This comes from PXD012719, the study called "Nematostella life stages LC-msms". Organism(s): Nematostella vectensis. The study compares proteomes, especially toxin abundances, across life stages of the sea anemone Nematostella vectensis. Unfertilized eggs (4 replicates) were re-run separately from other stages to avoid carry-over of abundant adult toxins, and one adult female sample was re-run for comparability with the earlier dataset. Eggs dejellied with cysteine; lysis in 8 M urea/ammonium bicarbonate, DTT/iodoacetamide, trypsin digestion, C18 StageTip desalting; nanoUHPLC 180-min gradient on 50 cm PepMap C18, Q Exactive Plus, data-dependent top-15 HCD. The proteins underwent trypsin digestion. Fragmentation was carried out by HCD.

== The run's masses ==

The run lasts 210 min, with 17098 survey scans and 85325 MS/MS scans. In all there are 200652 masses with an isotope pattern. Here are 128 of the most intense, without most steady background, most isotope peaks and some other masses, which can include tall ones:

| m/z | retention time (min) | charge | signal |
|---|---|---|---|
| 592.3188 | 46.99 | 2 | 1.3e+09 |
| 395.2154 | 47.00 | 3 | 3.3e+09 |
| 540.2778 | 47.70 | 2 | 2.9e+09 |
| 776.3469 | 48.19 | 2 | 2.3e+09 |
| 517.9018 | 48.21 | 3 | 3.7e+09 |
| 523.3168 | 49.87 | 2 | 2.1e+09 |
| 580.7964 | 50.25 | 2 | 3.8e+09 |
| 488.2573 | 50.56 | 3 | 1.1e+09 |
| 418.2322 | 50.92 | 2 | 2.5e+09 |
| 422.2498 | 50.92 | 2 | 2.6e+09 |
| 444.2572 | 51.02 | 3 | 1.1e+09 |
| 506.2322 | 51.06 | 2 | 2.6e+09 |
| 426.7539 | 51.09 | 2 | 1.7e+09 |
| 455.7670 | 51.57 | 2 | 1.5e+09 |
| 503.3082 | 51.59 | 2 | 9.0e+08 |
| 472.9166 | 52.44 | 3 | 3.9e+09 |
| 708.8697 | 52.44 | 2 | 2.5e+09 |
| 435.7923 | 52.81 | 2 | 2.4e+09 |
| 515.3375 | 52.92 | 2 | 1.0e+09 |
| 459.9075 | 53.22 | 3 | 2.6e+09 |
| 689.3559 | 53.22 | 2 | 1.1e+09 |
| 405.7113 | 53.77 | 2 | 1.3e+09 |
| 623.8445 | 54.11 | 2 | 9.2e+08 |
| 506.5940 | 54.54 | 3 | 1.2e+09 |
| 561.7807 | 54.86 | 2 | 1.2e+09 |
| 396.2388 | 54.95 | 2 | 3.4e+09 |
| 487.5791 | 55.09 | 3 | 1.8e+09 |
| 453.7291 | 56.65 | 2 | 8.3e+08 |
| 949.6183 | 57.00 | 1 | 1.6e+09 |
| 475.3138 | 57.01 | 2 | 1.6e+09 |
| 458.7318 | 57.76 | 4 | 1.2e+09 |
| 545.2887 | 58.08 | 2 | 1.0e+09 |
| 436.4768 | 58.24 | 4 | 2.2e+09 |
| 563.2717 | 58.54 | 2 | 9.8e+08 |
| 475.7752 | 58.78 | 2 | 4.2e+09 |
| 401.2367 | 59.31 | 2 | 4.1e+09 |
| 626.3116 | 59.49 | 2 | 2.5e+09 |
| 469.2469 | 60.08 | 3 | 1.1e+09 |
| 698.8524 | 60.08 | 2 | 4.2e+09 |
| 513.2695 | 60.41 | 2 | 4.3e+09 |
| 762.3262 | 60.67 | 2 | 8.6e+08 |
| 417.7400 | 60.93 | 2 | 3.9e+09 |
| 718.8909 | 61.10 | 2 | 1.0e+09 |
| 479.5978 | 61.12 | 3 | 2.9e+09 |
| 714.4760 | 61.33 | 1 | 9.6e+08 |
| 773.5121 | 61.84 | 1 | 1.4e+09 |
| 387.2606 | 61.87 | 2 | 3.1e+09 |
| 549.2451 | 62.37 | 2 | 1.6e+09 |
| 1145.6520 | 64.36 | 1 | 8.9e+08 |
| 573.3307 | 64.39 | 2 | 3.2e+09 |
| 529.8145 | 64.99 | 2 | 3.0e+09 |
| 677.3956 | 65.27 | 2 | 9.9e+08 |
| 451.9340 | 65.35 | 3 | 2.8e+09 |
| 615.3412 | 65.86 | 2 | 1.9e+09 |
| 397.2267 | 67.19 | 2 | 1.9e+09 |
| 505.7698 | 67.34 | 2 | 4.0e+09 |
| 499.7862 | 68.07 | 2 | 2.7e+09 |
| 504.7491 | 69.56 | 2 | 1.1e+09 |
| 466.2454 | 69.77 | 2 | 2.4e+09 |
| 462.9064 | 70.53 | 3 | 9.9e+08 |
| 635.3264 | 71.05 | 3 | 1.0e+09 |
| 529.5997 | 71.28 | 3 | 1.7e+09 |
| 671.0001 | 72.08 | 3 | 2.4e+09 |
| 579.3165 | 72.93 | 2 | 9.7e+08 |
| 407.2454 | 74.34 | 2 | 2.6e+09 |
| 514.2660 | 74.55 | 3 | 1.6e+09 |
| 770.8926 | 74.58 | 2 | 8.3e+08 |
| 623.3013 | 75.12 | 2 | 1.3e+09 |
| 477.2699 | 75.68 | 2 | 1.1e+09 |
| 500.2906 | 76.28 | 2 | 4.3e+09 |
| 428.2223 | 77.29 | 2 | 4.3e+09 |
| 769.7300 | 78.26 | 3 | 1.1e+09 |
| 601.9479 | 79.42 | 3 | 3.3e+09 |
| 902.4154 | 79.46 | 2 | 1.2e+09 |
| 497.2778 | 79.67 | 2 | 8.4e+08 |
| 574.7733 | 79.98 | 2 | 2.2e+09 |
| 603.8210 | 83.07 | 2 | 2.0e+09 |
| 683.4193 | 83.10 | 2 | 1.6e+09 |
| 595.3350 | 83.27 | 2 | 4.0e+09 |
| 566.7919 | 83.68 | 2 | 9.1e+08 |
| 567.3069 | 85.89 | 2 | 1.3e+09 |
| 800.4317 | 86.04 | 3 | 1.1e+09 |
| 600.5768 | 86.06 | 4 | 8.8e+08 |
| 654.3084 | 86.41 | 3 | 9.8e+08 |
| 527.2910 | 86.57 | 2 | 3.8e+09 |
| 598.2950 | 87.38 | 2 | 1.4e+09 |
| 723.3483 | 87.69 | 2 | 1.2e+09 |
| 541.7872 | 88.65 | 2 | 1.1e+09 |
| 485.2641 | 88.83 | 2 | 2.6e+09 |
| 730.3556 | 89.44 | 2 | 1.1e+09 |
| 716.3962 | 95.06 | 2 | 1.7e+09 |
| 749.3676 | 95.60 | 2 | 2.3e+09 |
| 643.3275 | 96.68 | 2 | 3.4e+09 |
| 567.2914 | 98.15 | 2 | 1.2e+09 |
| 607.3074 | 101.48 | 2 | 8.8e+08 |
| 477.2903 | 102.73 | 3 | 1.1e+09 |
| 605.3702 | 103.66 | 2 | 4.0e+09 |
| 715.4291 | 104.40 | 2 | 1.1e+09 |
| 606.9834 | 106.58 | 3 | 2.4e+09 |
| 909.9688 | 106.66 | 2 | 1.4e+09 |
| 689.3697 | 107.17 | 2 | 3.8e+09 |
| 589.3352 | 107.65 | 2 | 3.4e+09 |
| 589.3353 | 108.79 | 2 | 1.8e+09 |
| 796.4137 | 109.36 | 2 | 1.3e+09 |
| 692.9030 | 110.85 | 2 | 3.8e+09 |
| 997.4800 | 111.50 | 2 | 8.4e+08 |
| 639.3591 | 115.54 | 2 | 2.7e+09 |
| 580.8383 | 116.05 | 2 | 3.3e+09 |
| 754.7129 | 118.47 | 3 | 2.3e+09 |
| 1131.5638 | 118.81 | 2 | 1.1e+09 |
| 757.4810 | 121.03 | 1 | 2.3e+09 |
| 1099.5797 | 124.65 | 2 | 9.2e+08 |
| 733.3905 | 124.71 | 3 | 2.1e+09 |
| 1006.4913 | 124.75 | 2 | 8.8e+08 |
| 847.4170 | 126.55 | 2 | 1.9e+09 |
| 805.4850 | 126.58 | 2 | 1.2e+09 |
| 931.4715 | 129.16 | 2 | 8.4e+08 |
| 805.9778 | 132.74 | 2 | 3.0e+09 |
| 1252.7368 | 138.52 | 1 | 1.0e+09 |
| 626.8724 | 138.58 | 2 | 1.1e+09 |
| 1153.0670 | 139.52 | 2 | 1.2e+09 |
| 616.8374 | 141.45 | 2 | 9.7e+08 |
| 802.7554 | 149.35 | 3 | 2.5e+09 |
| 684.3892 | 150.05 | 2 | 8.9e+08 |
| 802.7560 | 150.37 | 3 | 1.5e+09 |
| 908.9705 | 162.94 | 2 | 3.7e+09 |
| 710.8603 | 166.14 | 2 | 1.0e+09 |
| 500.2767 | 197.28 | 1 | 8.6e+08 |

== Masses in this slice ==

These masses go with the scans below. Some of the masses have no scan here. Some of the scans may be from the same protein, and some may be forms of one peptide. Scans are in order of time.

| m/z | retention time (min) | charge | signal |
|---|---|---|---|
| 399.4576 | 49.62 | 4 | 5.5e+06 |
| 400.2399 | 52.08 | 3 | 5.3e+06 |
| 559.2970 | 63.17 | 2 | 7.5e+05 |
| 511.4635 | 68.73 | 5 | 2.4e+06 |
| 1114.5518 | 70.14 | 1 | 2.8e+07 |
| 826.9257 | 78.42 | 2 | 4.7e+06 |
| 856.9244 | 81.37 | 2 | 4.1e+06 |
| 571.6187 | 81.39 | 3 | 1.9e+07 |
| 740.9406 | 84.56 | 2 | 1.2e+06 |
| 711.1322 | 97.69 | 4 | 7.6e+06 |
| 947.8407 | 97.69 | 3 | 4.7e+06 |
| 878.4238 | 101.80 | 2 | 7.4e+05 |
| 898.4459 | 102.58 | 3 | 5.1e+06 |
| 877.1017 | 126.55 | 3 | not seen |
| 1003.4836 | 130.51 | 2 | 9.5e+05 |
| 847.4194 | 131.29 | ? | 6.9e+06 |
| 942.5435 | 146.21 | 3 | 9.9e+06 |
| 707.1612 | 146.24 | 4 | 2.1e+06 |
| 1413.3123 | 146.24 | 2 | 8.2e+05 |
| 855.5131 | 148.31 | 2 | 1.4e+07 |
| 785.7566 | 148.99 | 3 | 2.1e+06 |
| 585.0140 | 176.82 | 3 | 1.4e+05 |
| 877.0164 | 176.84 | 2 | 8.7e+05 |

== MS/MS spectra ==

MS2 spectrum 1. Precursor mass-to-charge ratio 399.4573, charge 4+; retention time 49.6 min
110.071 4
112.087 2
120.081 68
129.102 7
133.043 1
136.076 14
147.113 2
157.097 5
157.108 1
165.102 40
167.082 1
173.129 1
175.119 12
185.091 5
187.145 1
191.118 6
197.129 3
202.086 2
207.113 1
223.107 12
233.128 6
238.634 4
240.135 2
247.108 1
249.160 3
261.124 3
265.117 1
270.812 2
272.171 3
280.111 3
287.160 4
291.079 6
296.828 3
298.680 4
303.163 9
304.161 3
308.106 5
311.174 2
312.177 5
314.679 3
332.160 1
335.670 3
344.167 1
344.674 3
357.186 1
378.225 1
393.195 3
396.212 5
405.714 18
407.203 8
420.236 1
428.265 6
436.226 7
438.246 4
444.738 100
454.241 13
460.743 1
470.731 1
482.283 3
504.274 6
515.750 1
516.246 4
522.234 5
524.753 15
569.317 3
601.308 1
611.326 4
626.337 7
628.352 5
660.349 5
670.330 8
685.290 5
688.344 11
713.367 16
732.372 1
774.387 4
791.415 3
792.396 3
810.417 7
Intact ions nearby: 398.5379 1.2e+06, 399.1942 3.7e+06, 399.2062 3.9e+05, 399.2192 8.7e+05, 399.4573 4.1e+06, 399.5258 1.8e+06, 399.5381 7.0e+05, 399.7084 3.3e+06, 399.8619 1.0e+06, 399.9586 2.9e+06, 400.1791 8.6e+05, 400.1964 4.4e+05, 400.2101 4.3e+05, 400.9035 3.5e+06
Peak labels: 175.119 -> y1 +R; 312.177 -> y2 +H; 482.283 -> y4 +GL; 569.317 -> y5 +S; 626.337 -> y6 +G; 713.367 -> y7 +S; 357.186 -> y7^2+; 810.417 -> y8 +P; 405.714 -> y8^2+; 270.812 -> y8^3+; 454.241 -> y9^2+ +P; 303.163 -> y9^3+; 407.203 -> b3 +SYR; 601.308 -> b5 +PP; 688.344 -> b6 +S; 344.674 -> b6^2+; 157.108 -> y1-18; 670.330 -> b6-18; 335.670 -> b6-18^2+; 223.107 -> a2; 660.349 -> a6; 438.246 -> internal-RPPS; 110.071 -> imm(H); 112.087 -> imm(R-17); 136.076 -> imm(Y)
ID: SYRPPSPPSGSGLHR, 99%
From: Uncharacterized protein (NEMVEDRAFT_v1g238827, A7RJX0)

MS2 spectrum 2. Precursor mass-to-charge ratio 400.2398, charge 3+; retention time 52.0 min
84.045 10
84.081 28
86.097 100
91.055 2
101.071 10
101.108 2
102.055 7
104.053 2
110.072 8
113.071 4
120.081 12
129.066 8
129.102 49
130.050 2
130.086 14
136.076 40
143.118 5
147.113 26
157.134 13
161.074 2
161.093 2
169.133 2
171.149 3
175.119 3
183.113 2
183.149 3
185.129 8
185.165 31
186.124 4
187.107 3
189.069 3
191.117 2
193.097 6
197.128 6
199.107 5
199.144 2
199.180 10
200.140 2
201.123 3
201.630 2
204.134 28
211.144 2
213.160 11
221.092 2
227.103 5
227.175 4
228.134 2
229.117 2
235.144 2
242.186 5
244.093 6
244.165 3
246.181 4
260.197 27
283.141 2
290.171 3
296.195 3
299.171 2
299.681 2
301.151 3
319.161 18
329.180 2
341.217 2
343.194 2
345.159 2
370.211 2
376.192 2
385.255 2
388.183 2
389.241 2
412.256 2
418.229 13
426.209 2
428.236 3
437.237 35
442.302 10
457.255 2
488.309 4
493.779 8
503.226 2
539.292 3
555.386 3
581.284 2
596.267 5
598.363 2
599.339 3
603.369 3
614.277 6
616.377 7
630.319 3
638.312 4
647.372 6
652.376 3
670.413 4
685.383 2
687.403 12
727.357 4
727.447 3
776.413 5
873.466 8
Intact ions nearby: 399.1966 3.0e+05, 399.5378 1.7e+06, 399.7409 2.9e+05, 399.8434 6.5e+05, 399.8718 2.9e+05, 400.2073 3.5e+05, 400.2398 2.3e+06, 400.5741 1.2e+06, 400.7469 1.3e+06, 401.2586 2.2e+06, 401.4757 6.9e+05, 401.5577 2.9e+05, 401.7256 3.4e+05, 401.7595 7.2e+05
Peak labels: 147.113 -> y1 +K; 260.197 -> y2 +I; 647.372 -> y6; 776.413 -> y7 +E; 873.466 -> y8 +P; 437.237 -> y8^2+; 493.779 -> y9^2+ +L; 213.160 -> b2 +VI; 129.102 -> y1-18; 130.086 -> y1-17; 242.186 -> y2-18; 428.236 -> y8-18^2+; 185.165 -> a2; 388.183 -> internal-GSKD; 614.277 -> internal-PEGSKD; 84.045 -> imm(E-18); 84.081 -> imm(K-17); 86.097 -> imm(L/I); 101.108 -> imm(K); 102.055 -> imm(E)
ID: VILPEGSKDIK, 99%
From: Dolichyl-diphosphooligosaccharide--protein glycosyltransferase subunit 1 (NEMVEDRAFT_v1g241029, A7RVR9)

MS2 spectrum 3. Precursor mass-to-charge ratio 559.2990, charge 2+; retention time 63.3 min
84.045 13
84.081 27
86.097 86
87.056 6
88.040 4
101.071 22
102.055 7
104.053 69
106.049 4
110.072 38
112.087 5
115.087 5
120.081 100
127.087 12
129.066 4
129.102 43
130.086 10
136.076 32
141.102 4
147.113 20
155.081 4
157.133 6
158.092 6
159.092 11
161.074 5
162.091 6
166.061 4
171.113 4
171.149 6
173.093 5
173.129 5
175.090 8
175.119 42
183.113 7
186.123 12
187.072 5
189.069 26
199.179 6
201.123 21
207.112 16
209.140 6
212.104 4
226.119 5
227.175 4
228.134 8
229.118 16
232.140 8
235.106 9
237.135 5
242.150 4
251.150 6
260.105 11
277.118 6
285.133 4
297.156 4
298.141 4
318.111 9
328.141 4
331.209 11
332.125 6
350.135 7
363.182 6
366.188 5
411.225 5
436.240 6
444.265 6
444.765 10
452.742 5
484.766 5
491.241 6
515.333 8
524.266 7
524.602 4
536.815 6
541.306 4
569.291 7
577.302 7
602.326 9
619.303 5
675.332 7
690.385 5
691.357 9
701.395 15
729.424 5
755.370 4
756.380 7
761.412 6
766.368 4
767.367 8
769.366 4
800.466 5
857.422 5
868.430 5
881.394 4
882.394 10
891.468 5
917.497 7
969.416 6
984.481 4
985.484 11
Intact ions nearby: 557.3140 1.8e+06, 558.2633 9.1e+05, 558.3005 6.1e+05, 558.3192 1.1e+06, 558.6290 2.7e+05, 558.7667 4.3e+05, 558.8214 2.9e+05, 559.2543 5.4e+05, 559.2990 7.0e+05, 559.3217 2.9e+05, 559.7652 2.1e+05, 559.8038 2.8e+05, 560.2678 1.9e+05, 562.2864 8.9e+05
Peak labels: 147.113 -> y1 +K; 577.302 -> y5; 690.385 -> y6 +I; 229.118 -> b2 +LD; 129.102 -> y1-18; 130.086 -> y1-17; 436.240 -> y8-18^2+; 524.266 -> b5-17; 201.123 -> a2; 332.125 -> internal-MAE; 84.045 -> imm(E-18); 84.081 -> imm(K-17); 86.097 -> imm(L/I); 88.040 -> imm(D); 101.071 -> imm(Q); 102.055 -> imm(E); 104.053 -> imm(M)
ID: LDQAIVMAEK, 75%
From: Dolichyl-diphosphooligosaccharide--protein glycosyltransferase subunit 1 (NEMVEDRAFT_v1g241029, A7RVR9), if the peptide is right

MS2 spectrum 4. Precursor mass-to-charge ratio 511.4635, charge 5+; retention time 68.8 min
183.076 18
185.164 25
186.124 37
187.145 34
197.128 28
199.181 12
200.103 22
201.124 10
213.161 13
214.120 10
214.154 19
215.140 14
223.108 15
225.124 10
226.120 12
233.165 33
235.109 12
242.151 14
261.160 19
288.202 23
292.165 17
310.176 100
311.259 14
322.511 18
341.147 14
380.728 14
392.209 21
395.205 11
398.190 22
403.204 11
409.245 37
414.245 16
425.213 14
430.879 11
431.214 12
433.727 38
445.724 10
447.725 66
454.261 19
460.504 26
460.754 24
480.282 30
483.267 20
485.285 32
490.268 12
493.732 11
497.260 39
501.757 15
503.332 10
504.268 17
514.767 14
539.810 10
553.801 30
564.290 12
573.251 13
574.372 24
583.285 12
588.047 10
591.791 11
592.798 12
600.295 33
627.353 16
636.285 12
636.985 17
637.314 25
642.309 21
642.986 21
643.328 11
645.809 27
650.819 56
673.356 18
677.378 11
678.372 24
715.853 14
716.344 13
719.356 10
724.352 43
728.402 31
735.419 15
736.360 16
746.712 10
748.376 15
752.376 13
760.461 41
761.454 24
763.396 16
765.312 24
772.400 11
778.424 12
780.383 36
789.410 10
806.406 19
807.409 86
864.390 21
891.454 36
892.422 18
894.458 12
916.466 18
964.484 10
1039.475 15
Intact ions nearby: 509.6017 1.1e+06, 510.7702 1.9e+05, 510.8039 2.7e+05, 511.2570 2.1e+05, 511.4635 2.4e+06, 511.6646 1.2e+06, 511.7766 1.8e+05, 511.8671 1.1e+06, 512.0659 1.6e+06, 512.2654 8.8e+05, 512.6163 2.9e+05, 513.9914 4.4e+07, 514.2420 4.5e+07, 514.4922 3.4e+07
Peak labels: 310.176 -> y2 +YK; 409.245 -> y3 +V; 480.282 -> y4 +A; 627.353 -> y5 +F; 728.402 -> y6 +T; 891.454 -> y7 +Y; 514.767 -> y8^2+ +H; 600.295 -> y10^2+ +GN; 650.819 -> y11^2+ +T; 724.352 -> y12^2+ +F; 752.376 -> y19^3+; 447.725 -> b8^2+; 497.260 -> b9^2+ +V; 553.801 -> b10^2+ +L; 763.396 -> b14^2+; 642.986 -> b17^3+ +HYT; 292.165 -> y2-18; 591.791 -> y10-17^2+; 642.309 -> y11-17^2+; 748.376 -> b7-18
ID: VAQSDKHQVLFTGNHYTFAVYK, 99%
From: Dolichyl-diphosphooligosaccharide--protein glycosyltransferase subunit 1 (NEMVEDRAFT_v1g241029, A7RVR9)

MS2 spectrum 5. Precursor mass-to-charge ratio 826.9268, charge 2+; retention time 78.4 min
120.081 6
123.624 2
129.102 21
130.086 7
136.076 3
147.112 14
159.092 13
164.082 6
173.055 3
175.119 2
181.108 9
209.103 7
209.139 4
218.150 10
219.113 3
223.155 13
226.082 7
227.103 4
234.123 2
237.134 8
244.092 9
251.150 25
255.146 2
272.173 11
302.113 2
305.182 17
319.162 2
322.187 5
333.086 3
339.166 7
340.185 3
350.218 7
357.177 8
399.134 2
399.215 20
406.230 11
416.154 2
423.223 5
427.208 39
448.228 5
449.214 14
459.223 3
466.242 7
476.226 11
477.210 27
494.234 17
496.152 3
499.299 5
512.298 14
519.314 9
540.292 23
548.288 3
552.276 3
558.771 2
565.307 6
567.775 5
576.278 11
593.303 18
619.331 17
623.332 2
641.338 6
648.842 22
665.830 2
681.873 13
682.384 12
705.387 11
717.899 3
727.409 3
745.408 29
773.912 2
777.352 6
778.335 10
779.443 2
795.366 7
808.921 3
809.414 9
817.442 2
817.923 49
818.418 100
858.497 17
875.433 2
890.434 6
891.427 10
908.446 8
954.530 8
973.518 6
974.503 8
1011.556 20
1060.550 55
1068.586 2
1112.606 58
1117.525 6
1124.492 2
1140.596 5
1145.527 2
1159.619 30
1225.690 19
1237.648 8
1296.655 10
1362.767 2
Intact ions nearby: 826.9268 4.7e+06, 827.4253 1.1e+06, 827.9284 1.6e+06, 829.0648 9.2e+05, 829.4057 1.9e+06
Peak labels: 147.112 -> y1 +K; 218.150 -> y2 +A; 305.182 -> y3 +S; 406.230 -> y4 +T; 519.314 -> y5 +L; 745.408 -> y7 +PE; 858.497 -> y8 +L; 973.518 -> y9 +D; 1060.550 -> y10 +S; 1159.619 -> y11 +V; 648.842 -> y12^2+ +H; 705.387 -> y13^2+ +L; 244.092 -> b2 +QD; 357.177 -> b3 +L; 494.234 -> b4 +H; 593.303 -> b5 +V; 795.366 -> b7 +SD; 908.446 -> b8 +L; 567.775 -> b10^2+ +PE; 129.102 -> y1-18; 130.086 -> y1-17; 226.082 -> b2-18; 339.166 -> b3-18; 476.226 -> b4-18; 477.210 -> b4-17; 576.278 -> b5-17; 777.352 -> b7-18; 778.335 -> b7-17; 890.434 -> b8-18; 891.427 -> b8-17; 1117.525 -> b10-17; 558.771 -> b10-18^2+; 665.830 -> b12-18^2+; 466.242 -> a4; 565.307 -> a5; 817.923 -> precursor-18^2+; 818.418 -> precursor-17^2+; 209.139 -> internal-HV-28; 223.155 -> internal-LH-28; 227.103 -> internal-PE; 237.134 -> internal-HV; 251.150 -> internal-LH; 340.185 -> internal-LPE; 350.218 -> internal-LHV
ID: QDLHVSDLPELTSAK, 99%
From: Electron transfer flavoprotein subunit alpha (NEMVEDRAFT_v1g181047, A7RR94)

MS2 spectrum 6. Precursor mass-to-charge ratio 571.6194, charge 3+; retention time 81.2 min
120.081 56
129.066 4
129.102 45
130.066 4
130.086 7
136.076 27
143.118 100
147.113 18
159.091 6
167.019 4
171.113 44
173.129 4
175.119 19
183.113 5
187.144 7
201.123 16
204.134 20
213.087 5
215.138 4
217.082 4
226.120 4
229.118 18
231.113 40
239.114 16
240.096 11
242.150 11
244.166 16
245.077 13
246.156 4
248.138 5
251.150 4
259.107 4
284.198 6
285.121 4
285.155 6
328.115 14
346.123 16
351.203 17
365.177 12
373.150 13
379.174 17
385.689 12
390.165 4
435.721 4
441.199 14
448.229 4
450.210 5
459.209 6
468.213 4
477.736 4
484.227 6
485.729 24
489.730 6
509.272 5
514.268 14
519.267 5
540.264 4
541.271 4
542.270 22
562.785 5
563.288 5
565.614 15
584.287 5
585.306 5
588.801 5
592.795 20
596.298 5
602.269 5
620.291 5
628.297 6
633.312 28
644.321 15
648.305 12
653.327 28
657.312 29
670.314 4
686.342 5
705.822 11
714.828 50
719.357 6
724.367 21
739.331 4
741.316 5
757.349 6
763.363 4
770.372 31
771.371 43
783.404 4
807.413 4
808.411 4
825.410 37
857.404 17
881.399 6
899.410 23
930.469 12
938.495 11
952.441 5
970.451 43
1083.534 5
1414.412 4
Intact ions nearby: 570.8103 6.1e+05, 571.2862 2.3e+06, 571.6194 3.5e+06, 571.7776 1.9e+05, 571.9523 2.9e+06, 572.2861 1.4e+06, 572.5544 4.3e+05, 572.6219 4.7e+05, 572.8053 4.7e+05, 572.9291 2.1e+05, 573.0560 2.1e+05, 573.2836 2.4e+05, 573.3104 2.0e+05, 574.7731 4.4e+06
Peak labels: 147.113 -> y1 +K; 204.134 -> y2 +G; 351.203 -> y3 +F; 509.272 -> y5 +SA; 596.298 -> y6 +S; 653.327 -> y7 +G; 724.367 -> y8 +A; 825.410 -> y9 +T; 938.495 -> y10 +I; 588.801 -> y12^2+ +TH; 719.357 -> y14^2+ +NF; 129.102 -> y1-18; 130.086 -> y1-17; 259.107 -> b2-17; 373.150 -> b3-17; 379.174 -> b6-18^2+; 435.721 -> b7-18^2+; 248.138 -> a2; 565.614 -> precursor-18^3+; 120.081 -> imm(F)
ID: QFNFTHITAGSSAFGK, 99%
From: Electron transfer flavoprotein subunit alpha (NEMVEDRAFT_v1g181047, A7RR94)
Probably mixed in: GLLDETIAEHNAAMAR [z=3] - 171.113 -> b2; 175.119 -> y1; 246.156 -> y2; 284.198 -> b3; 519.267 -> y5; 633.312 -> y6; 770.372 -> y7; 899.410 -> y8; 970.451 -> y9; 1083.534 -> y10

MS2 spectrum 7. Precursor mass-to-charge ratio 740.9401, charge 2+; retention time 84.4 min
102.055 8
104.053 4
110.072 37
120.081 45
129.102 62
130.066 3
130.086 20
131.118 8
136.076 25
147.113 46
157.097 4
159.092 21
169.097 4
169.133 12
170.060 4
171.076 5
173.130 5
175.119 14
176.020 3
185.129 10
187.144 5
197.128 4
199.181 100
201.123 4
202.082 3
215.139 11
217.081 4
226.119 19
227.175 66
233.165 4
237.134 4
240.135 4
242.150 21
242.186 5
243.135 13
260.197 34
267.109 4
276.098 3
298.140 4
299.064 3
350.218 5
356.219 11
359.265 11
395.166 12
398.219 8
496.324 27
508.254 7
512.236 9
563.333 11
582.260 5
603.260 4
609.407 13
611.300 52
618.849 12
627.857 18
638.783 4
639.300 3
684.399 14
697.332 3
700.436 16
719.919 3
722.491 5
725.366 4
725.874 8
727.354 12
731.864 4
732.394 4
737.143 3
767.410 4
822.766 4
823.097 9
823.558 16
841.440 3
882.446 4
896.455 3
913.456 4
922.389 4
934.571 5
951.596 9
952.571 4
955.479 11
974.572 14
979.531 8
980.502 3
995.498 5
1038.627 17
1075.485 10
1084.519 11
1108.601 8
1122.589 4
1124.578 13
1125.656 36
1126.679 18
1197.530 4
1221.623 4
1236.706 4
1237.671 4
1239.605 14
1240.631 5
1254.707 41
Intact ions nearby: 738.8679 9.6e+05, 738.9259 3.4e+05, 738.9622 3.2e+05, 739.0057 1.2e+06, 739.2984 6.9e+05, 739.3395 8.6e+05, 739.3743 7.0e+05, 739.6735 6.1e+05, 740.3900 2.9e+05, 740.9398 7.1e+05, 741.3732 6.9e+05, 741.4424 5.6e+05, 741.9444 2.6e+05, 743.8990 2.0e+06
Peak labels: 147.113 -> y1 +K; 260.197 -> y2 +L; 359.265 -> y3 +V; 496.324 -> y4 +H; 609.407 -> y5 +L; 722.491 -> y6 +L; 951.596 -> y8 +QT; 1038.627 -> y9 +S; 1125.656 -> y10 +S; 563.333 -> y10^2+; 1254.707 -> y11 +E; 627.857 -> y11^2+; 684.399 -> y12^2+ +L; 227.175 -> b2 +IL; 356.219 -> b3 +E; 129.102 -> y1-18; 130.086 -> y1-17; 242.186 -> y2-18; 934.571 -> y8-17; 1236.706 -> y11-18; 1237.671 -> y11-17; 618.849 -> y11-18^2+; 199.181 -> a2; 187.144 -> internal-TL-28; 197.128 -> internal-TL-18; 215.139 -> internal-TL; 217.081 -> internal-ES; 237.134 -> internal-HV; 243.135 -> internal-LE; 350.218 -> internal-LHV; 102.055 -> imm(E); 110.072 -> imm(H)
ID: ILESSQTLLHVLK, 99%
From: Sjoegren syndrome nuclear autoantigen 1 homolog (NEMVEDRAFT_v1g90789, A7RRH4)

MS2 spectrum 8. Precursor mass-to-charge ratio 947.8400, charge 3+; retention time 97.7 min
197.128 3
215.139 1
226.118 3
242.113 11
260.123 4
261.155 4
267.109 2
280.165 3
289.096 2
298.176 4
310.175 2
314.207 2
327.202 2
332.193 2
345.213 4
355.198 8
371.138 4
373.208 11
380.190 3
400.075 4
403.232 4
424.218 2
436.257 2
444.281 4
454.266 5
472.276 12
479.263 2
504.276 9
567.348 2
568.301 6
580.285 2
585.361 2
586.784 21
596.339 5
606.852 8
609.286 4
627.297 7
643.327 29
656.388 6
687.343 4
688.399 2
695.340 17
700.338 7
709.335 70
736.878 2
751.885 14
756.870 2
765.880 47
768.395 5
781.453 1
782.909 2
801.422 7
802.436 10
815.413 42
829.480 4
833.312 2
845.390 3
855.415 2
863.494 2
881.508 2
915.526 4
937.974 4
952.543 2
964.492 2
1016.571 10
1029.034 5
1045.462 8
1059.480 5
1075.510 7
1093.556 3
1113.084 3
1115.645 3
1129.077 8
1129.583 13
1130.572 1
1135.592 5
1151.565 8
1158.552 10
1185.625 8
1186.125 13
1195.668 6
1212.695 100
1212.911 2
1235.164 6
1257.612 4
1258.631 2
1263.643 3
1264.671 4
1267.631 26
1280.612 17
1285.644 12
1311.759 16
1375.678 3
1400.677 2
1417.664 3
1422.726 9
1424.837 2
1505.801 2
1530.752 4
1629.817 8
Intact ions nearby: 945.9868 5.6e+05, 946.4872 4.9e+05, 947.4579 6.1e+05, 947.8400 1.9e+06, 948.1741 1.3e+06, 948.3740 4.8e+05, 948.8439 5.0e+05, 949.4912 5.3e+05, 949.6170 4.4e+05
Peak labels: 261.155 -> y2 +NK; 332.193 -> y3 +A; 403.232 -> y4 +A; 504.276 -> y5 +T; 688.399 -> y7 +AI; 802.436 -> y8 +N; 915.526 -> y9 +L; 1016.571 -> y10 +T; 1115.645 -> y11 +V; 1212.695 -> y12 +P; 606.852 -> y12^2+; 1311.759 -> y13 +V; 1424.837 -> y14 +L; 781.453 -> y15^2+ +H; 1029.034 -> y19^2+; 1093.556 -> y20^2+ +E; 1129.077 -> y21^2+ +A; 1185.625 -> y22^2+ +I; 1235.164 -> y23^2+ +V; 260.123 -> b3 +AST; 373.208 -> b4 +L; 472.276 -> b5 +V; 585.361 -> b6 +I; 656.388 -> b7 +A; 1151.565 -> b11; 1280.612 -> b12 +E; 1417.664 -> b13 +H; 709.335 -> b13^2+; 1530.752 -> b14 +L; 765.880 -> b14^2+; 1629.817 -> b15 +V; 815.413 -> b15^2+; 1113.084 -> b21^2+; 1195.668 -> y12-17; 242.113 -> b3-18; 355.198 -> b4-18; 454.266 -> b5-18; 567.348 -> b6-18; 700.338 -> b13-18^2+; 756.870 -> b14-18^2+; 855.415 -> b16-17^2+; 345.213 -> a4; 444.281 -> a5; 197.128 -> internal-VP; 215.139 -> internal-TL; 267.109 -> internal-EH; 280.165 -> internal-PVT-18; 298.176 -> internal-PVT; 314.207 -> internal-TLV; 380.190 -> internal-EHL; 479.263 -> internal-EHLV; 596.339 -> internal-PVTLNA; 1129.583 -> y21^2+ iso1; 1186.125 -> y22^2+ iso1
ID: ASTLVIAEHNDEHLVPVTLNAITAANK, 99%
From: Electron transfer flavoprotein subunit alpha (NEMVEDRAFT_v1g181047, A7RR94)

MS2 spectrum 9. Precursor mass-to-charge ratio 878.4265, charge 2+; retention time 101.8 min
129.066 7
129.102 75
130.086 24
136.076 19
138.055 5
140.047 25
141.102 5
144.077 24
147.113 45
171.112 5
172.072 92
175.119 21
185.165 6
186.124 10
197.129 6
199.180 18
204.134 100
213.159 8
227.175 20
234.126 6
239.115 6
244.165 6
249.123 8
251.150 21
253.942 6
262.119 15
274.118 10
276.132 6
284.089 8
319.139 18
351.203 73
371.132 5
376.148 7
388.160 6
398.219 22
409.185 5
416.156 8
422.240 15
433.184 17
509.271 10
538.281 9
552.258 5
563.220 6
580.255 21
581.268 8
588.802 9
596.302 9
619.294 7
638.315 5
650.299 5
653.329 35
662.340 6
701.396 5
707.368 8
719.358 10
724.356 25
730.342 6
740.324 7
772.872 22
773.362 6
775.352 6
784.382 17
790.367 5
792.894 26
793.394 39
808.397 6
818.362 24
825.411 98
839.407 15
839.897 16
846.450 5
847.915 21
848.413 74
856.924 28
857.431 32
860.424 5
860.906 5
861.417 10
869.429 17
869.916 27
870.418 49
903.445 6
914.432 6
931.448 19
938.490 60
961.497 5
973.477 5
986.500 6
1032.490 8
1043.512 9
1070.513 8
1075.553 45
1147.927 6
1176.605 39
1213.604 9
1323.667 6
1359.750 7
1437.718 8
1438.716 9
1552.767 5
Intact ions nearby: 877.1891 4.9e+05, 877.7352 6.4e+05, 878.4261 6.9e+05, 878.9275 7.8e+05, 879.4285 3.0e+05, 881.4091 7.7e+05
Against scan 6, the neutral mass is about 43.00 Da heavier. The peaks in common include scan 6's y5, y6, y7, y8, y9, y10, y12^2+ and y14^2+.
Peak labels: 147.113 -> y1 +K; 204.134 -> y2 +G; 351.203 -> y3 +F; 422.240 -> y4 +A; 509.271 -> y5 +S; 596.302 -> y6 +S; 653.329 -> y7 +G; 724.356 -> y8 +A; 825.411 -> y9 +T; 938.490 -> y10 +I; 1075.553 -> y11 +H; 538.281 -> y11^2+; 1176.605 -> y12 +T; 588.802 -> y12^2+; 1323.667 -> y13 +F; 662.340 -> y13^2+; 1437.718 -> y14 +N; 719.358 -> y14^2+; 792.894 -> y15^2+ +F; 172.072 -> b1 +[+43.0058]-Q; 319.139 -> b2 +F; 433.184 -> b3 +N; 580.255 -> b4 +F; 818.362 -> b6 +TH; 931.448 -> b7 +I; 1032.490 -> b8 +T; 552.258 -> b9^2+ +A; 129.102 -> y1-18; 130.086 -> y1-17; 186.124 -> y2-18; 808.397 -> y9-17; 784.382 -> y15-17^2+; 416.156 -> b3-17; 563.220 -> b4-17; 144.077 -> a1; 790.367 -> a6; 903.445 -> a7; 869.429 -> precursor-18^2+; 869.916 -> precursor-17^2+; 129.066 -> internal-AG; 234.126 -> internal-FN-28; 239.115 -> internal-TH; 249.123 -> internal-FT; 251.150 -> internal-HI; 262.119 -> internal-FN; 276.132 -> internal-AFG; 409.185 -> internal-FNF; 793.394 -> y15^2+ iso1; 870.418 -> precursor-17^2+ iso1; 1438.716 -> y14 iso1
ID: [+43.0058]-QFNFTHITAGSSAFGK, 90%
From: Electron transfer flavoprotein subunit alpha (NEMVEDRAFT_v1g181047, A7RR94)

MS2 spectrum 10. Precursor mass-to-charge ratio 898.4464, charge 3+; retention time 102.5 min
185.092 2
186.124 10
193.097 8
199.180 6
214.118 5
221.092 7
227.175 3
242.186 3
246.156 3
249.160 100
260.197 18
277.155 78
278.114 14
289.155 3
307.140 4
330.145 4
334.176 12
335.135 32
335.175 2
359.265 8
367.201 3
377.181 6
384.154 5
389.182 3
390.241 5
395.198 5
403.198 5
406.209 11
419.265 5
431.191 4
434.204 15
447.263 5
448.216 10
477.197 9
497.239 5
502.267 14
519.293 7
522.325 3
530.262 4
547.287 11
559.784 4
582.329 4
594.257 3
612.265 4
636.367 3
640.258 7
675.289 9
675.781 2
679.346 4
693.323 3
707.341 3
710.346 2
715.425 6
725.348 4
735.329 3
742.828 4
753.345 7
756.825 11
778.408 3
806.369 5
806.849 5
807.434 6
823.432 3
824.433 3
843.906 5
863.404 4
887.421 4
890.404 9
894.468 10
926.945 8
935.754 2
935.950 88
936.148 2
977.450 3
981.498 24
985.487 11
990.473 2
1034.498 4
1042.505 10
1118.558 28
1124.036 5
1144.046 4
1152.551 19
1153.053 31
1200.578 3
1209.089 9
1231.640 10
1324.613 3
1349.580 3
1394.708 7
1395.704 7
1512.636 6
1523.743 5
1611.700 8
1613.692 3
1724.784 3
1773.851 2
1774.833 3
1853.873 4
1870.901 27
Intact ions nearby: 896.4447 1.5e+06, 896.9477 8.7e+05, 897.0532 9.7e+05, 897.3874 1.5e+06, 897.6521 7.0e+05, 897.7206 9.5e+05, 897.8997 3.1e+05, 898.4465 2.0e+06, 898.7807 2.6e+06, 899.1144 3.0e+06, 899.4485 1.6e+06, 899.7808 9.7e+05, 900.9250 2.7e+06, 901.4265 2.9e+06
Peak labels: 260.197 -> y2 +LK; 359.265 -> y3 +V; 522.325 -> y4 +Y; 636.367 -> y5 +N; 807.434 -> y7 +GN; 894.468 -> y8 +S; 981.498 -> y9 +S; 1118.558 -> y10 +H; 559.784 -> y10^2+; 1231.640 -> y11 +L; 1394.708 -> y12 +Y; 1523.743 -> y13 +E; 843.906 -> y14^2+ +Y; 1773.851 -> y15 +S; 887.421 -> y15^2+; 1870.901 -> y16 +P; 935.950 -> y16^2+; 985.487 -> y17^2+ +V; 1042.505 -> y18^2+ +N; 1124.036 -> y19^2+ +Y; 1152.551 -> y20^2+ +G; 1209.089 -> y21^2+ +I; 277.155 -> b2 +YL; 390.241 -> b3 +I; 447.263 -> b4 +G; 823.432 -> b7 +YNV; 242.186 -> y2-18; 367.201 -> y6-17^2+; 1853.873 -> y16-17; 926.945 -> y16-18^2+; 1144.046 -> y20-17^2+; 1200.578 -> y21-17^2+; 707.341 -> b6-17; 249.160 -> a2; 419.265 -> a4; 185.092 -> internal-PS; 186.124 -> internal-NV-28; 193.097 -> internal-GY-28; 199.180 -> internal-LI-28; 214.118 -> internal-NV; 221.092 -> internal-GY; 227.175 -> internal-LI; 278.114 -> internal-YN; 334.176 -> internal-IGY; 335.135 -> internal-GYN; 377.181 -> internal-YNV; 434.204 -> internal-GYNV; 448.216 -> internal-IGYN; 477.197 -> internal-PSYE; 640.258 -> internal-PSYEY; 753.345 -> internal-PSYEYL; 824.433 -> b7 iso1; 1153.053 -> y20^2+ iso1; 1395.704 -> y12 iso1
ID: YLIGYNVPSYEYLHSSGNNYVLK, 99%
From: Dolichyl-diphosphooligosaccharide--protein glycosyltransferase subunit 1 (NEMVEDRAFT_v1g241029, A7RVR9)

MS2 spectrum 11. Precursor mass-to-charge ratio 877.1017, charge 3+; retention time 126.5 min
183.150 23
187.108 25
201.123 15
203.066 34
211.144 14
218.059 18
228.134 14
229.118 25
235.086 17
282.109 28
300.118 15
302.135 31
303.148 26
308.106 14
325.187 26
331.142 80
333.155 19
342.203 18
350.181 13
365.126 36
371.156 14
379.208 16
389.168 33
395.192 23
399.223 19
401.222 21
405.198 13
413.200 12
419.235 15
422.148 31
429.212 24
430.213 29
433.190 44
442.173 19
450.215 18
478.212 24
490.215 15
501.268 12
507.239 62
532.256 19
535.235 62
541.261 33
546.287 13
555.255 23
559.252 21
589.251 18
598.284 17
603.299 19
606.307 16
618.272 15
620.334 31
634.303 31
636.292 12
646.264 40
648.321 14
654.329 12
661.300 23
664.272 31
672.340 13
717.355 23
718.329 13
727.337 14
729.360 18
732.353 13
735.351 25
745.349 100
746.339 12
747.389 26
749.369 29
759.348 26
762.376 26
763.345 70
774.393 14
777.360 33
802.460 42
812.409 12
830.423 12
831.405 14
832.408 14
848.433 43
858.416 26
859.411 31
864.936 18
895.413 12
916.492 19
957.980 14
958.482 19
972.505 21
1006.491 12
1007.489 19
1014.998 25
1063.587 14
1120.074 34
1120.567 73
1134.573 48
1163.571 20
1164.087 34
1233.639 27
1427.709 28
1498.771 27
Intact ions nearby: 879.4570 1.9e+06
Peak labels: 379.208 -> y3 +GFR; 802.460 -> y7; 916.492 -> y8 +N; 1134.573 -> y10 +SM; 1233.639 -> y11 +V; 1427.709 -> y13 +GH; 1498.771 -> y14 +A; 864.936 -> y16^2+ +MV; 957.980 -> y17^2+ +W; 1014.998 -> y18^2+ +N; 1120.074 -> y20^2+ +PI; 1163.571 -> y21^2+ +S; 203.066 -> b2 +SD; 302.135 -> b3 +V; 389.168 -> b4 +S; 1006.491 -> y18-17^2+; 371.156 -> b4-18; 958.482 -> y17^2+ iso1; 1120.567 -> y20^2+ iso1
ID: SDVSPINWMVAGHVSMNPNVLGFR picked at isotope +2, 99%
From: Coactosin-like protein (NEMVEDRAFT_v1g199483, A7RMX1)

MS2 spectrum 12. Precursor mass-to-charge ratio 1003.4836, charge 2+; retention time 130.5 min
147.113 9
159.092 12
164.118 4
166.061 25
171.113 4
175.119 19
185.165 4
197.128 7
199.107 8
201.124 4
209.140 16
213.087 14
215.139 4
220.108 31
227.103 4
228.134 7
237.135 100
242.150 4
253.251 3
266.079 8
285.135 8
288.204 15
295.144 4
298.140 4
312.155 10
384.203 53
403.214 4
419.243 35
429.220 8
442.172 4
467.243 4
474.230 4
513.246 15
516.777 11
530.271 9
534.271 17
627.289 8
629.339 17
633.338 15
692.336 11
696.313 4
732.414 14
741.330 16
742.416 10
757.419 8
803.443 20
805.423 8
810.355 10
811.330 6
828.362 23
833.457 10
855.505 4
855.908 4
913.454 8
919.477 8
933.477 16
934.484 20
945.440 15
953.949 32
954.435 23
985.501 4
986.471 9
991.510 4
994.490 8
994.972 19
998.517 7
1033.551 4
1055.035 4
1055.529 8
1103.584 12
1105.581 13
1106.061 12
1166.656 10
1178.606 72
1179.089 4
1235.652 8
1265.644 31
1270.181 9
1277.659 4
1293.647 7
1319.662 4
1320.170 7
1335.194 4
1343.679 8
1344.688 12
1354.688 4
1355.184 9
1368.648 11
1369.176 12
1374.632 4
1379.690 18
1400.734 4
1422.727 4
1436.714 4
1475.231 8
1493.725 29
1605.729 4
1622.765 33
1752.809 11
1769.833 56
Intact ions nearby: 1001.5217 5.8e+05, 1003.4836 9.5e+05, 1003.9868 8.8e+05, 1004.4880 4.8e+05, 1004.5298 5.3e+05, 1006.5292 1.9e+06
Peak labels: 175.119 -> y1 +R; 288.204 -> y2 +L; 419.243 -> y3 +M; 534.271 -> y4 +D; 633.338 -> y5 +V; 732.414 -> y6 +V; 803.443 -> y7 +A; 934.484 -> y8 +M; 1178.606 -> y10 +PF; 1265.644 -> y11 +S; 1379.690 -> y12 +N; 1493.725 -> y13 +N; 1622.765 -> y14 +E; 1769.833 -> y15 +F; 953.949 -> y16^2+ +H; 237.135 -> b2 +VH; 384.203 -> b3 +F; 513.246 -> b4 +E; 627.289 -> b5 +N; 741.330 -> b6 +N; 828.362 -> b7 +S; 1605.729 -> y14-17; 1752.809 -> y15-17; 945.440 -> y16-17^2+; 810.355 -> b7-18; 811.330 -> b7-17; 209.140 -> a2; 994.972 -> precursor-17^2+; 171.113 -> internal-AV; 285.135 -> internal-HF
ID: VHFENNSPFMAVVDMLR, 99%
From: Dolichyl-diphosphooligosaccharide--protein glycosyltransferase subunit 1 (NEMVEDRAFT_v1g241029, A7RVR9)

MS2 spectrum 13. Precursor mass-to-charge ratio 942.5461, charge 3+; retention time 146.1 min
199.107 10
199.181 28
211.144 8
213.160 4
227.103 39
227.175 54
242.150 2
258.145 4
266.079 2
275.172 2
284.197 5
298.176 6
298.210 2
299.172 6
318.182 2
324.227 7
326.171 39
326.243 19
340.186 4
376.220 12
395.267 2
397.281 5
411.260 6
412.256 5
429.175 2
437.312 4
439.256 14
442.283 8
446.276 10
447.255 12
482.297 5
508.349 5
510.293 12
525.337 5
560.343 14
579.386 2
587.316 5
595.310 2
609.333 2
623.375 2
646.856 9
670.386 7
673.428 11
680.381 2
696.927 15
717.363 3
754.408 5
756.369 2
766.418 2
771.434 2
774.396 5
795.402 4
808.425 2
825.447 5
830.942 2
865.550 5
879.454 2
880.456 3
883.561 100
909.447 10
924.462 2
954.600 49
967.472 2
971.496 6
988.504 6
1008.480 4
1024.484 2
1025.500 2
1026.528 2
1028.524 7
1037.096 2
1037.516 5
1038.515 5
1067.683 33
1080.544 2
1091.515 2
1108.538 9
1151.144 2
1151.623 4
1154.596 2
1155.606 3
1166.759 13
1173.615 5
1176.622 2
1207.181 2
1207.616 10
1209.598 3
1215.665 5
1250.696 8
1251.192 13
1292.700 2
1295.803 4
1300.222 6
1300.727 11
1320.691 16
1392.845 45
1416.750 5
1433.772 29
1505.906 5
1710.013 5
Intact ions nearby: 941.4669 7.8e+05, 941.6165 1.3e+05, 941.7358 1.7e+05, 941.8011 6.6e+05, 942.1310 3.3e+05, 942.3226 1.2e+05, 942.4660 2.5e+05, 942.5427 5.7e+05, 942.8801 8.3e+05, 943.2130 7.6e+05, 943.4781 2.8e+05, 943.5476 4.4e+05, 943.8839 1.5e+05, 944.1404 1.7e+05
Peak labels: 275.172 -> y2 +QK; 376.220 -> y3 +T; 447.255 -> y4 +A; 560.343 -> y5 +L; 673.428 -> y6 +I; 883.561 -> y8 +PL; 442.283 -> y8^2+; 954.600 -> y9 +A; 1067.683 -> y10 +L; 1166.759 -> y11 +V; 1295.803 -> y12 +E; 1392.845 -> y13 +P; 696.927 -> y13^2+; 1505.906 -> y14 +L; 1710.013 -> y16 +GF; 1151.144 -> y21^2+; 1250.696 -> y23^2+ +AQ; 1300.222 -> y24^2+ +V; 227.175 -> b2 +IL; 326.243 -> b3 +V; 397.281 -> b4 +A; 525.337 -> b5 +Q; 754.408 -> b7 +ND; 825.447 -> b8 +A; 988.504 -> b9 +Y; 1173.615 -> b11 +KG; 587.316 -> b11^2+; 1320.691 -> b12 +F; 1433.772 -> b13 +L; 258.145 -> y2-17; 865.550 -> y8-18; 808.425 -> b8-17; 971.496 -> b9-17; 1155.606 -> b11-18; 1416.750 -> b13-17; 199.181 -> a2; 1292.700 -> a12; 199.107 -> internal-PE-28; 211.144 -> internal-LP; 213.160 -> internal-LV; 227.103 -> internal-PE; 284.197 -> internal-LVA; 298.210 -> internal-ILA; 299.172 -> internal-VAQ; 318.182 -> internal-GFL; 324.227 -> internal-PLI; 326.171 -> internal-PEV; 340.186 -> internal-LPE; 395.267 -> internal-LAPL; 412.256 -> internal-LVAQ; 429.175 -> internal-AQND; 437.312 -> internal-PLIL; 439.256 -> internal-LPEV; 446.276 -> internal-KGFL; 508.349 -> internal-PLILA; 510.293 -> internal-PEVLA; 1251.192 -> y23^2+ iso1; 1300.727 -> y24^2+ iso1
ID: ILVAQNDAYKGFLPEVLAPLILATQK, 99%
From: Electron transfer flavoprotein subunit alpha (NEMVEDRAFT_v1g181047, A7RR94)

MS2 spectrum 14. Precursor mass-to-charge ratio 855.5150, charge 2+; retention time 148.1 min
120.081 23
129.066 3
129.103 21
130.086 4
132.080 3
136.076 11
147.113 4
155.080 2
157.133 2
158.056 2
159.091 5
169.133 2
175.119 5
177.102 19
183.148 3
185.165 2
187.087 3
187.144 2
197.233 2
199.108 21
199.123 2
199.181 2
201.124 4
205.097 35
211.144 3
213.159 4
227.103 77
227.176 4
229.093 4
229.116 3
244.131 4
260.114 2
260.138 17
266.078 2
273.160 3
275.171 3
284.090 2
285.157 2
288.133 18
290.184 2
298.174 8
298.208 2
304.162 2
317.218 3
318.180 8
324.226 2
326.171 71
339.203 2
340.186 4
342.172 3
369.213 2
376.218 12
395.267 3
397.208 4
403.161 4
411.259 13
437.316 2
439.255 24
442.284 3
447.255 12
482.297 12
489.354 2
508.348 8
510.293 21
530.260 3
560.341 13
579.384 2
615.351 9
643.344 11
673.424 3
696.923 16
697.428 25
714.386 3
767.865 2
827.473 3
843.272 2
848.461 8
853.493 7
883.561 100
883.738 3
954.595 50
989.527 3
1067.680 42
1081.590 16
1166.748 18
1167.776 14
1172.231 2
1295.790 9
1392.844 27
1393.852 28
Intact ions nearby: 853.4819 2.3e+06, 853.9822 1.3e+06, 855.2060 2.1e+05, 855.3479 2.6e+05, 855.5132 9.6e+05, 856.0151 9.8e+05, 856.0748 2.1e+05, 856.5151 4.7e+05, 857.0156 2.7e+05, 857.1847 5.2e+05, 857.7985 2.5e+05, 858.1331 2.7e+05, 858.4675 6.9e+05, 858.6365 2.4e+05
Against scan 13, this peptide measures about 1115.60 Da lighter. Shared peaks include scan 13's y8, y8^2+, y9, y10, y11, y12, y13 and y13^2+. Moved by the same mass: that scan's b12 to 205.097 (b2 here), b13 to 318.180 (b3 here).
Peak labels: 147.113 -> y1 +K; 275.171 -> y2 +Q; 376.218 -> y3 +T; 447.255 -> y4 +A; 560.341 -> y5 +L; 673.424 -> y6 +I; 883.561 -> y8 +PL; 442.284 -> y8^2+; 954.595 -> y9 +A; 1067.680 -> y10 +L; 1166.748 -> y11 +V; 1295.790 -> y12 +E; 1392.844 -> y13 +P; 696.923 -> y13^2+; 205.097 -> b2 +GF; 318.180 -> b3 +L; 643.344 -> b6 +PEV; 827.473 -> b8 +LA; 129.103 -> y1-18; 130.086 -> y1-17; 187.087 -> b2-18; 177.102 -> a2; 290.184 -> a3; 615.351 -> a6; 183.148 -> internal-LP-28; 185.165 -> internal-VL-28; 199.108 -> internal-PE-28; 199.181 -> internal-LI-28; 201.124 -> internal-EV-28; 211.144 -> internal-LP; 213.159 -> internal-VL; 227.103 -> internal-PE; 227.176 -> internal-LI; 229.116 -> internal-EV; 324.226 -> internal-PLI; 326.171 -> internal-PEV; 340.186 -> internal-LPE; 395.267 -> internal-LAPL; 439.255 -> internal-LPEV; 508.348 -> internal-PLILA; 510.293 -> internal-PEVLA; 120.081 -> imm(F); 697.428 -> y13^2+ iso1; 1393.852 -> y13 iso1
ID: GFLPEVLAPLILATQK, 99%
From: Electron transfer flavoprotein subunit alpha (NEMVEDRAFT_v1g181047, A7RR94)

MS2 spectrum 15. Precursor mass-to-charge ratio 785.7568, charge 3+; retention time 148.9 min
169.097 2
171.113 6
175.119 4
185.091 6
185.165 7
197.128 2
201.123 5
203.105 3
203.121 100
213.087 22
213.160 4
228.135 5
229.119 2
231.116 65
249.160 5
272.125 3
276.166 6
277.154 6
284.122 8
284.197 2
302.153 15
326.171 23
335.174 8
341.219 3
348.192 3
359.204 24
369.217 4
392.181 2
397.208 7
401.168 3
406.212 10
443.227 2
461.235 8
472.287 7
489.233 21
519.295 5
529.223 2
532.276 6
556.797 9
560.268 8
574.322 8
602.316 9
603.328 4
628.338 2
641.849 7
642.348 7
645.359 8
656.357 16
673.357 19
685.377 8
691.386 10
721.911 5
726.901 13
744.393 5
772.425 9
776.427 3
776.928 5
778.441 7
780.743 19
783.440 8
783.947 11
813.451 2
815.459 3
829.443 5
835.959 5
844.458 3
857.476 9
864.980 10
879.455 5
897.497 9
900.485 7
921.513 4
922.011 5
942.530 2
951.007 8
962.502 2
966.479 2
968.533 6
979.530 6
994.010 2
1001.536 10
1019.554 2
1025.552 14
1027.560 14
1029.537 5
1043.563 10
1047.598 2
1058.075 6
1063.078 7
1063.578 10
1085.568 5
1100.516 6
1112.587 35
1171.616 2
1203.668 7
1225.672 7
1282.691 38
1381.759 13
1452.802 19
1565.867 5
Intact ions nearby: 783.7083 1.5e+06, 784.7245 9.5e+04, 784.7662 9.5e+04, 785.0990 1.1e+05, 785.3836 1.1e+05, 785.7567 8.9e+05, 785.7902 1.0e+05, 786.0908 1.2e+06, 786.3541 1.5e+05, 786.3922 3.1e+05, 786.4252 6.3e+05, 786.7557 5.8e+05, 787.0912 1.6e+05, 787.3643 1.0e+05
Peak labels: 335.174 -> y3 +GMK; 406.212 -> y4 +A; 519.295 -> y5 +L; 656.357 -> y6 +H; 897.497 -> y8 +IQ; 968.533 -> y9 +A; 1025.552 -> y10 +G; 1112.587 -> y11 +S; 556.797 -> y11^2+; 1225.672 -> y12 +I; 1282.691 -> y13 +G; 641.849 -> y13^2+; 1381.759 -> y14 +V; 691.386 -> y14^2+; 1452.802 -> y15 +A; 726.901 -> y15^2+; 1565.867 -> y16 +I; 783.440 -> y16^2+; 864.980 -> y17^2+ +Y; 921.513 -> y18^2+ +L; 1027.560 -> y20^2+ +PD; 685.377 -> y20^3+; 1063.078 -> y21^2+ +A; 231.116 -> b2 +MV; 302.153 -> b3 +A; 203.121 -> a2; 169.097 -> internal-AP; 171.113 -> internal-VA; 185.091 -> internal-PD-28; 201.123 -> internal-IS; 213.087 -> internal-PD; 228.135 -> internal-AVG; 229.119 -> internal-DL; 249.160 -> internal-LY-28; 277.154 -> internal-LY; 284.122 -> internal-APD; 284.197 -> internal-IAV; 326.171 -> internal-PDL; 341.219 -> internal-IAVG; 348.192 -> internal-YIA; 392.181 -> internal-DLY; 397.208 -> internal-APDL; 489.233 -> internal-PDLY; 602.316 -> internal-PDLYI; 673.357 -> internal-PDLYIA; 642.348 -> y13^2+ iso1; 783.947 -> y16^2+ iso1; 922.011 -> y18^2+ iso1; 1063.578 -> y21^2+ iso1
ID: MVAPDLYIAVGISGAIQHLAGMK, 99%
From: Electron transfer flavoprotein subunit alpha (NEMVEDRAFT_v1g181047, A7RR94)

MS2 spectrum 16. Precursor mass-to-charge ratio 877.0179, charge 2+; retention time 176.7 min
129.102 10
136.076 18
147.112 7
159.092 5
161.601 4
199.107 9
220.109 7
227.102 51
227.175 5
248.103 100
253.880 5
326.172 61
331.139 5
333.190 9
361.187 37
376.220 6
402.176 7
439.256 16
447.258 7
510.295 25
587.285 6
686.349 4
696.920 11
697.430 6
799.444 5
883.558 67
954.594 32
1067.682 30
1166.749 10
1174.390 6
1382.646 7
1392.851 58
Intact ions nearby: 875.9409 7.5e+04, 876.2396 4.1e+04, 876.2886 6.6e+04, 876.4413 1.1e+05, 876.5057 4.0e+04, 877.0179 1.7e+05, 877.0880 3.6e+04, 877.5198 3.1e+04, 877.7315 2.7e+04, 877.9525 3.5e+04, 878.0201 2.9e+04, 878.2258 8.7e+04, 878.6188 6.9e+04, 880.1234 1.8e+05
Compared with scan 14, the neutral mass is about 43.01 Da heavier. Shared peaks include that scan's y3, y4, y8, y9, y10, y11, y13 and y13^2+. Shifted by that mass: scan 14's b2 to 248.103, b3 to 361.187, b6 to 686.349.
Peak labels: 147.112 -> y1 +K; 376.220 -> y3 +TQ; 447.258 -> y4 +A; 883.558 -> y8; 954.594 -> y9 +A; 1067.682 -> y10 +L; 1166.749 -> y11 +V; 1392.851 -> y13 +PE; 696.920 -> y13^2+; 248.103 -> b2 +[+43.0058]-GF; 361.187 -> b3 +L; 587.285 -> b5 +PE; 686.349 -> b6 +V; 799.444 -> b7 +L; 129.102 -> y1-18; 220.109 -> a2; 333.190 -> a3; 199.107 -> internal-PE-28; 227.102 -> internal-PE; 227.175 -> internal-LI; 326.172 -> internal-PEV; 439.256 -> internal-LPEV; 510.295 -> internal-PEVLA
ID: [+43.0058]-GFLPEVLAPLILATQK, 85%
From: Electron transfer flavoprotein subunit alpha (NEMVEDRAFT_v1g181047, A7RR94)

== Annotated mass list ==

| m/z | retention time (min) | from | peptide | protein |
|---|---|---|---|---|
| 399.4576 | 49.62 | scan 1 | SYRPPSPPSGSGLHR | Uncharacterized protein (A7RJX0) |
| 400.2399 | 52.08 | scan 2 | VILPEGSKDIK | Dolichyl-diphosphooligosaccharide--protein glycosyltransferase subunit 1 (A7RVR9) |
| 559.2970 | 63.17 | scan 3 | LDQAIVMAEK (uncertain) | Dolichyl-diphosphooligosaccharide--protein glycosyltransferase subunit 1 (A7RVR9), if the peptide is right |
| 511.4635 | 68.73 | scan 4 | VAQSDKHQVLFTGNHYTFAVYK | Dolichyl-diphosphooligosaccharide--protein glycosyltransferase subunit 1 (A7RVR9) |
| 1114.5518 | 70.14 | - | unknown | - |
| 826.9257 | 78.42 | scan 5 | QDLHVSDLPELTSAK | Electron transfer flavoprotein subunit alpha (A7RR94) |
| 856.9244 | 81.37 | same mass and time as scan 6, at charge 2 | QFNFTHITAGSSAFGK | Electron transfer flavoprotein subunit alpha (A7RR94) |
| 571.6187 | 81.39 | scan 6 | QFNFTHITAGSSAFGK | Electron transfer flavoprotein subunit alpha (A7RR94) |
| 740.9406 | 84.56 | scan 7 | ILESSQTLLHVLK | Sjoegren syndrome nuclear autoantigen 1 homolog (A7RRH4) |
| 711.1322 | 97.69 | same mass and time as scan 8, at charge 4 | ASTLVIAEHNDEHLVPVTLNAITAANK | Electron transfer flavoprotein subunit alpha (A7RR94) |
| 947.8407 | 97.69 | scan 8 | ASTLVIAEHNDEHLVPVTLNAITAANK | Electron transfer flavoprotein subunit alpha (A7RR94) |
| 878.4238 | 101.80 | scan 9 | [+43.0058]-QFNFTHITAGSSAFGK | Electron transfer flavoprotein subunit alpha (A7RR94) |
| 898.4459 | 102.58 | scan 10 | YLIGYNVPSYEYLHSSGNNYVLK | Dolichyl-diphosphooligosaccharide--protein glycosyltransferase subunit 1 (A7RVR9) |
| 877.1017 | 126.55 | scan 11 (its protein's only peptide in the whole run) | SDVSPINWMVAGHVSMNPNVLGFR picked at isotope +2 | Coactosin-like protein (A7RMX1) (rests on one peptide) |
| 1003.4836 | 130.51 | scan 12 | VHFENNSPFMAVVDMLR | Dolichyl-diphosphooligosaccharide--protein glycosyltransferase subunit 1 (A7RVR9) |
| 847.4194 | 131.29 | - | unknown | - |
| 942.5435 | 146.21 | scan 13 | ILVAQNDAYKGFLPEVLAPLILATQK | Electron transfer flavoprotein subunit alpha (A7RR94) |
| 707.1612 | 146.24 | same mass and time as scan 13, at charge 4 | ILVAQNDAYKGFLPEVLAPLILATQK | Electron transfer flavoprotein subunit alpha (A7RR94) |
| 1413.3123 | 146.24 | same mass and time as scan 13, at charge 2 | ILVAQNDAYKGFLPEVLAPLILATQK | Electron transfer flavoprotein subunit alpha (A7RR94) |
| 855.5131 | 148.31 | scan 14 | GFLPEVLAPLILATQK | Electron transfer flavoprotein subunit alpha (A7RR94) |
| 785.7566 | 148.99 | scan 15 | MVAPDLYIAVGISGAIQHLAGMK | Electron transfer flavoprotein subunit alpha (A7RR94) |
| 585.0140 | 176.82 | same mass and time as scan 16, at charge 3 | [+43.0058]-GFLPEVLAPLILATQK | Electron transfer flavoprotein subunit alpha (A7RR94) |
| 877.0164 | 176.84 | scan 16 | [+43.0058]-GFLPEVLAPLILATQK | Electron transfer flavoprotein subunit alpha (A7RR94) |

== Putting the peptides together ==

- Scans 2, 4, 10 and 12: 4 peptides of Dolichyl-diphosphooligosaccharide--protein glycosyltransferase subunit 1 (NEMVEDRAFT_v1g241029, A7RVR9). These scans cover residues 143-164, 213-229, 325-347 and 367-377 of its 602 residues. Scan 3 may belong here too.
- Scans 5, 6, 8, 9, 13, 14, 15 and 16: 6 peptides of Electron transfer flavoprotein subunit alpha (NEMVEDRAFT_v1g181047, A7RR94). These scans cover residues 27-53, 83-124, 210-224 and 277-299 of its 338 residues.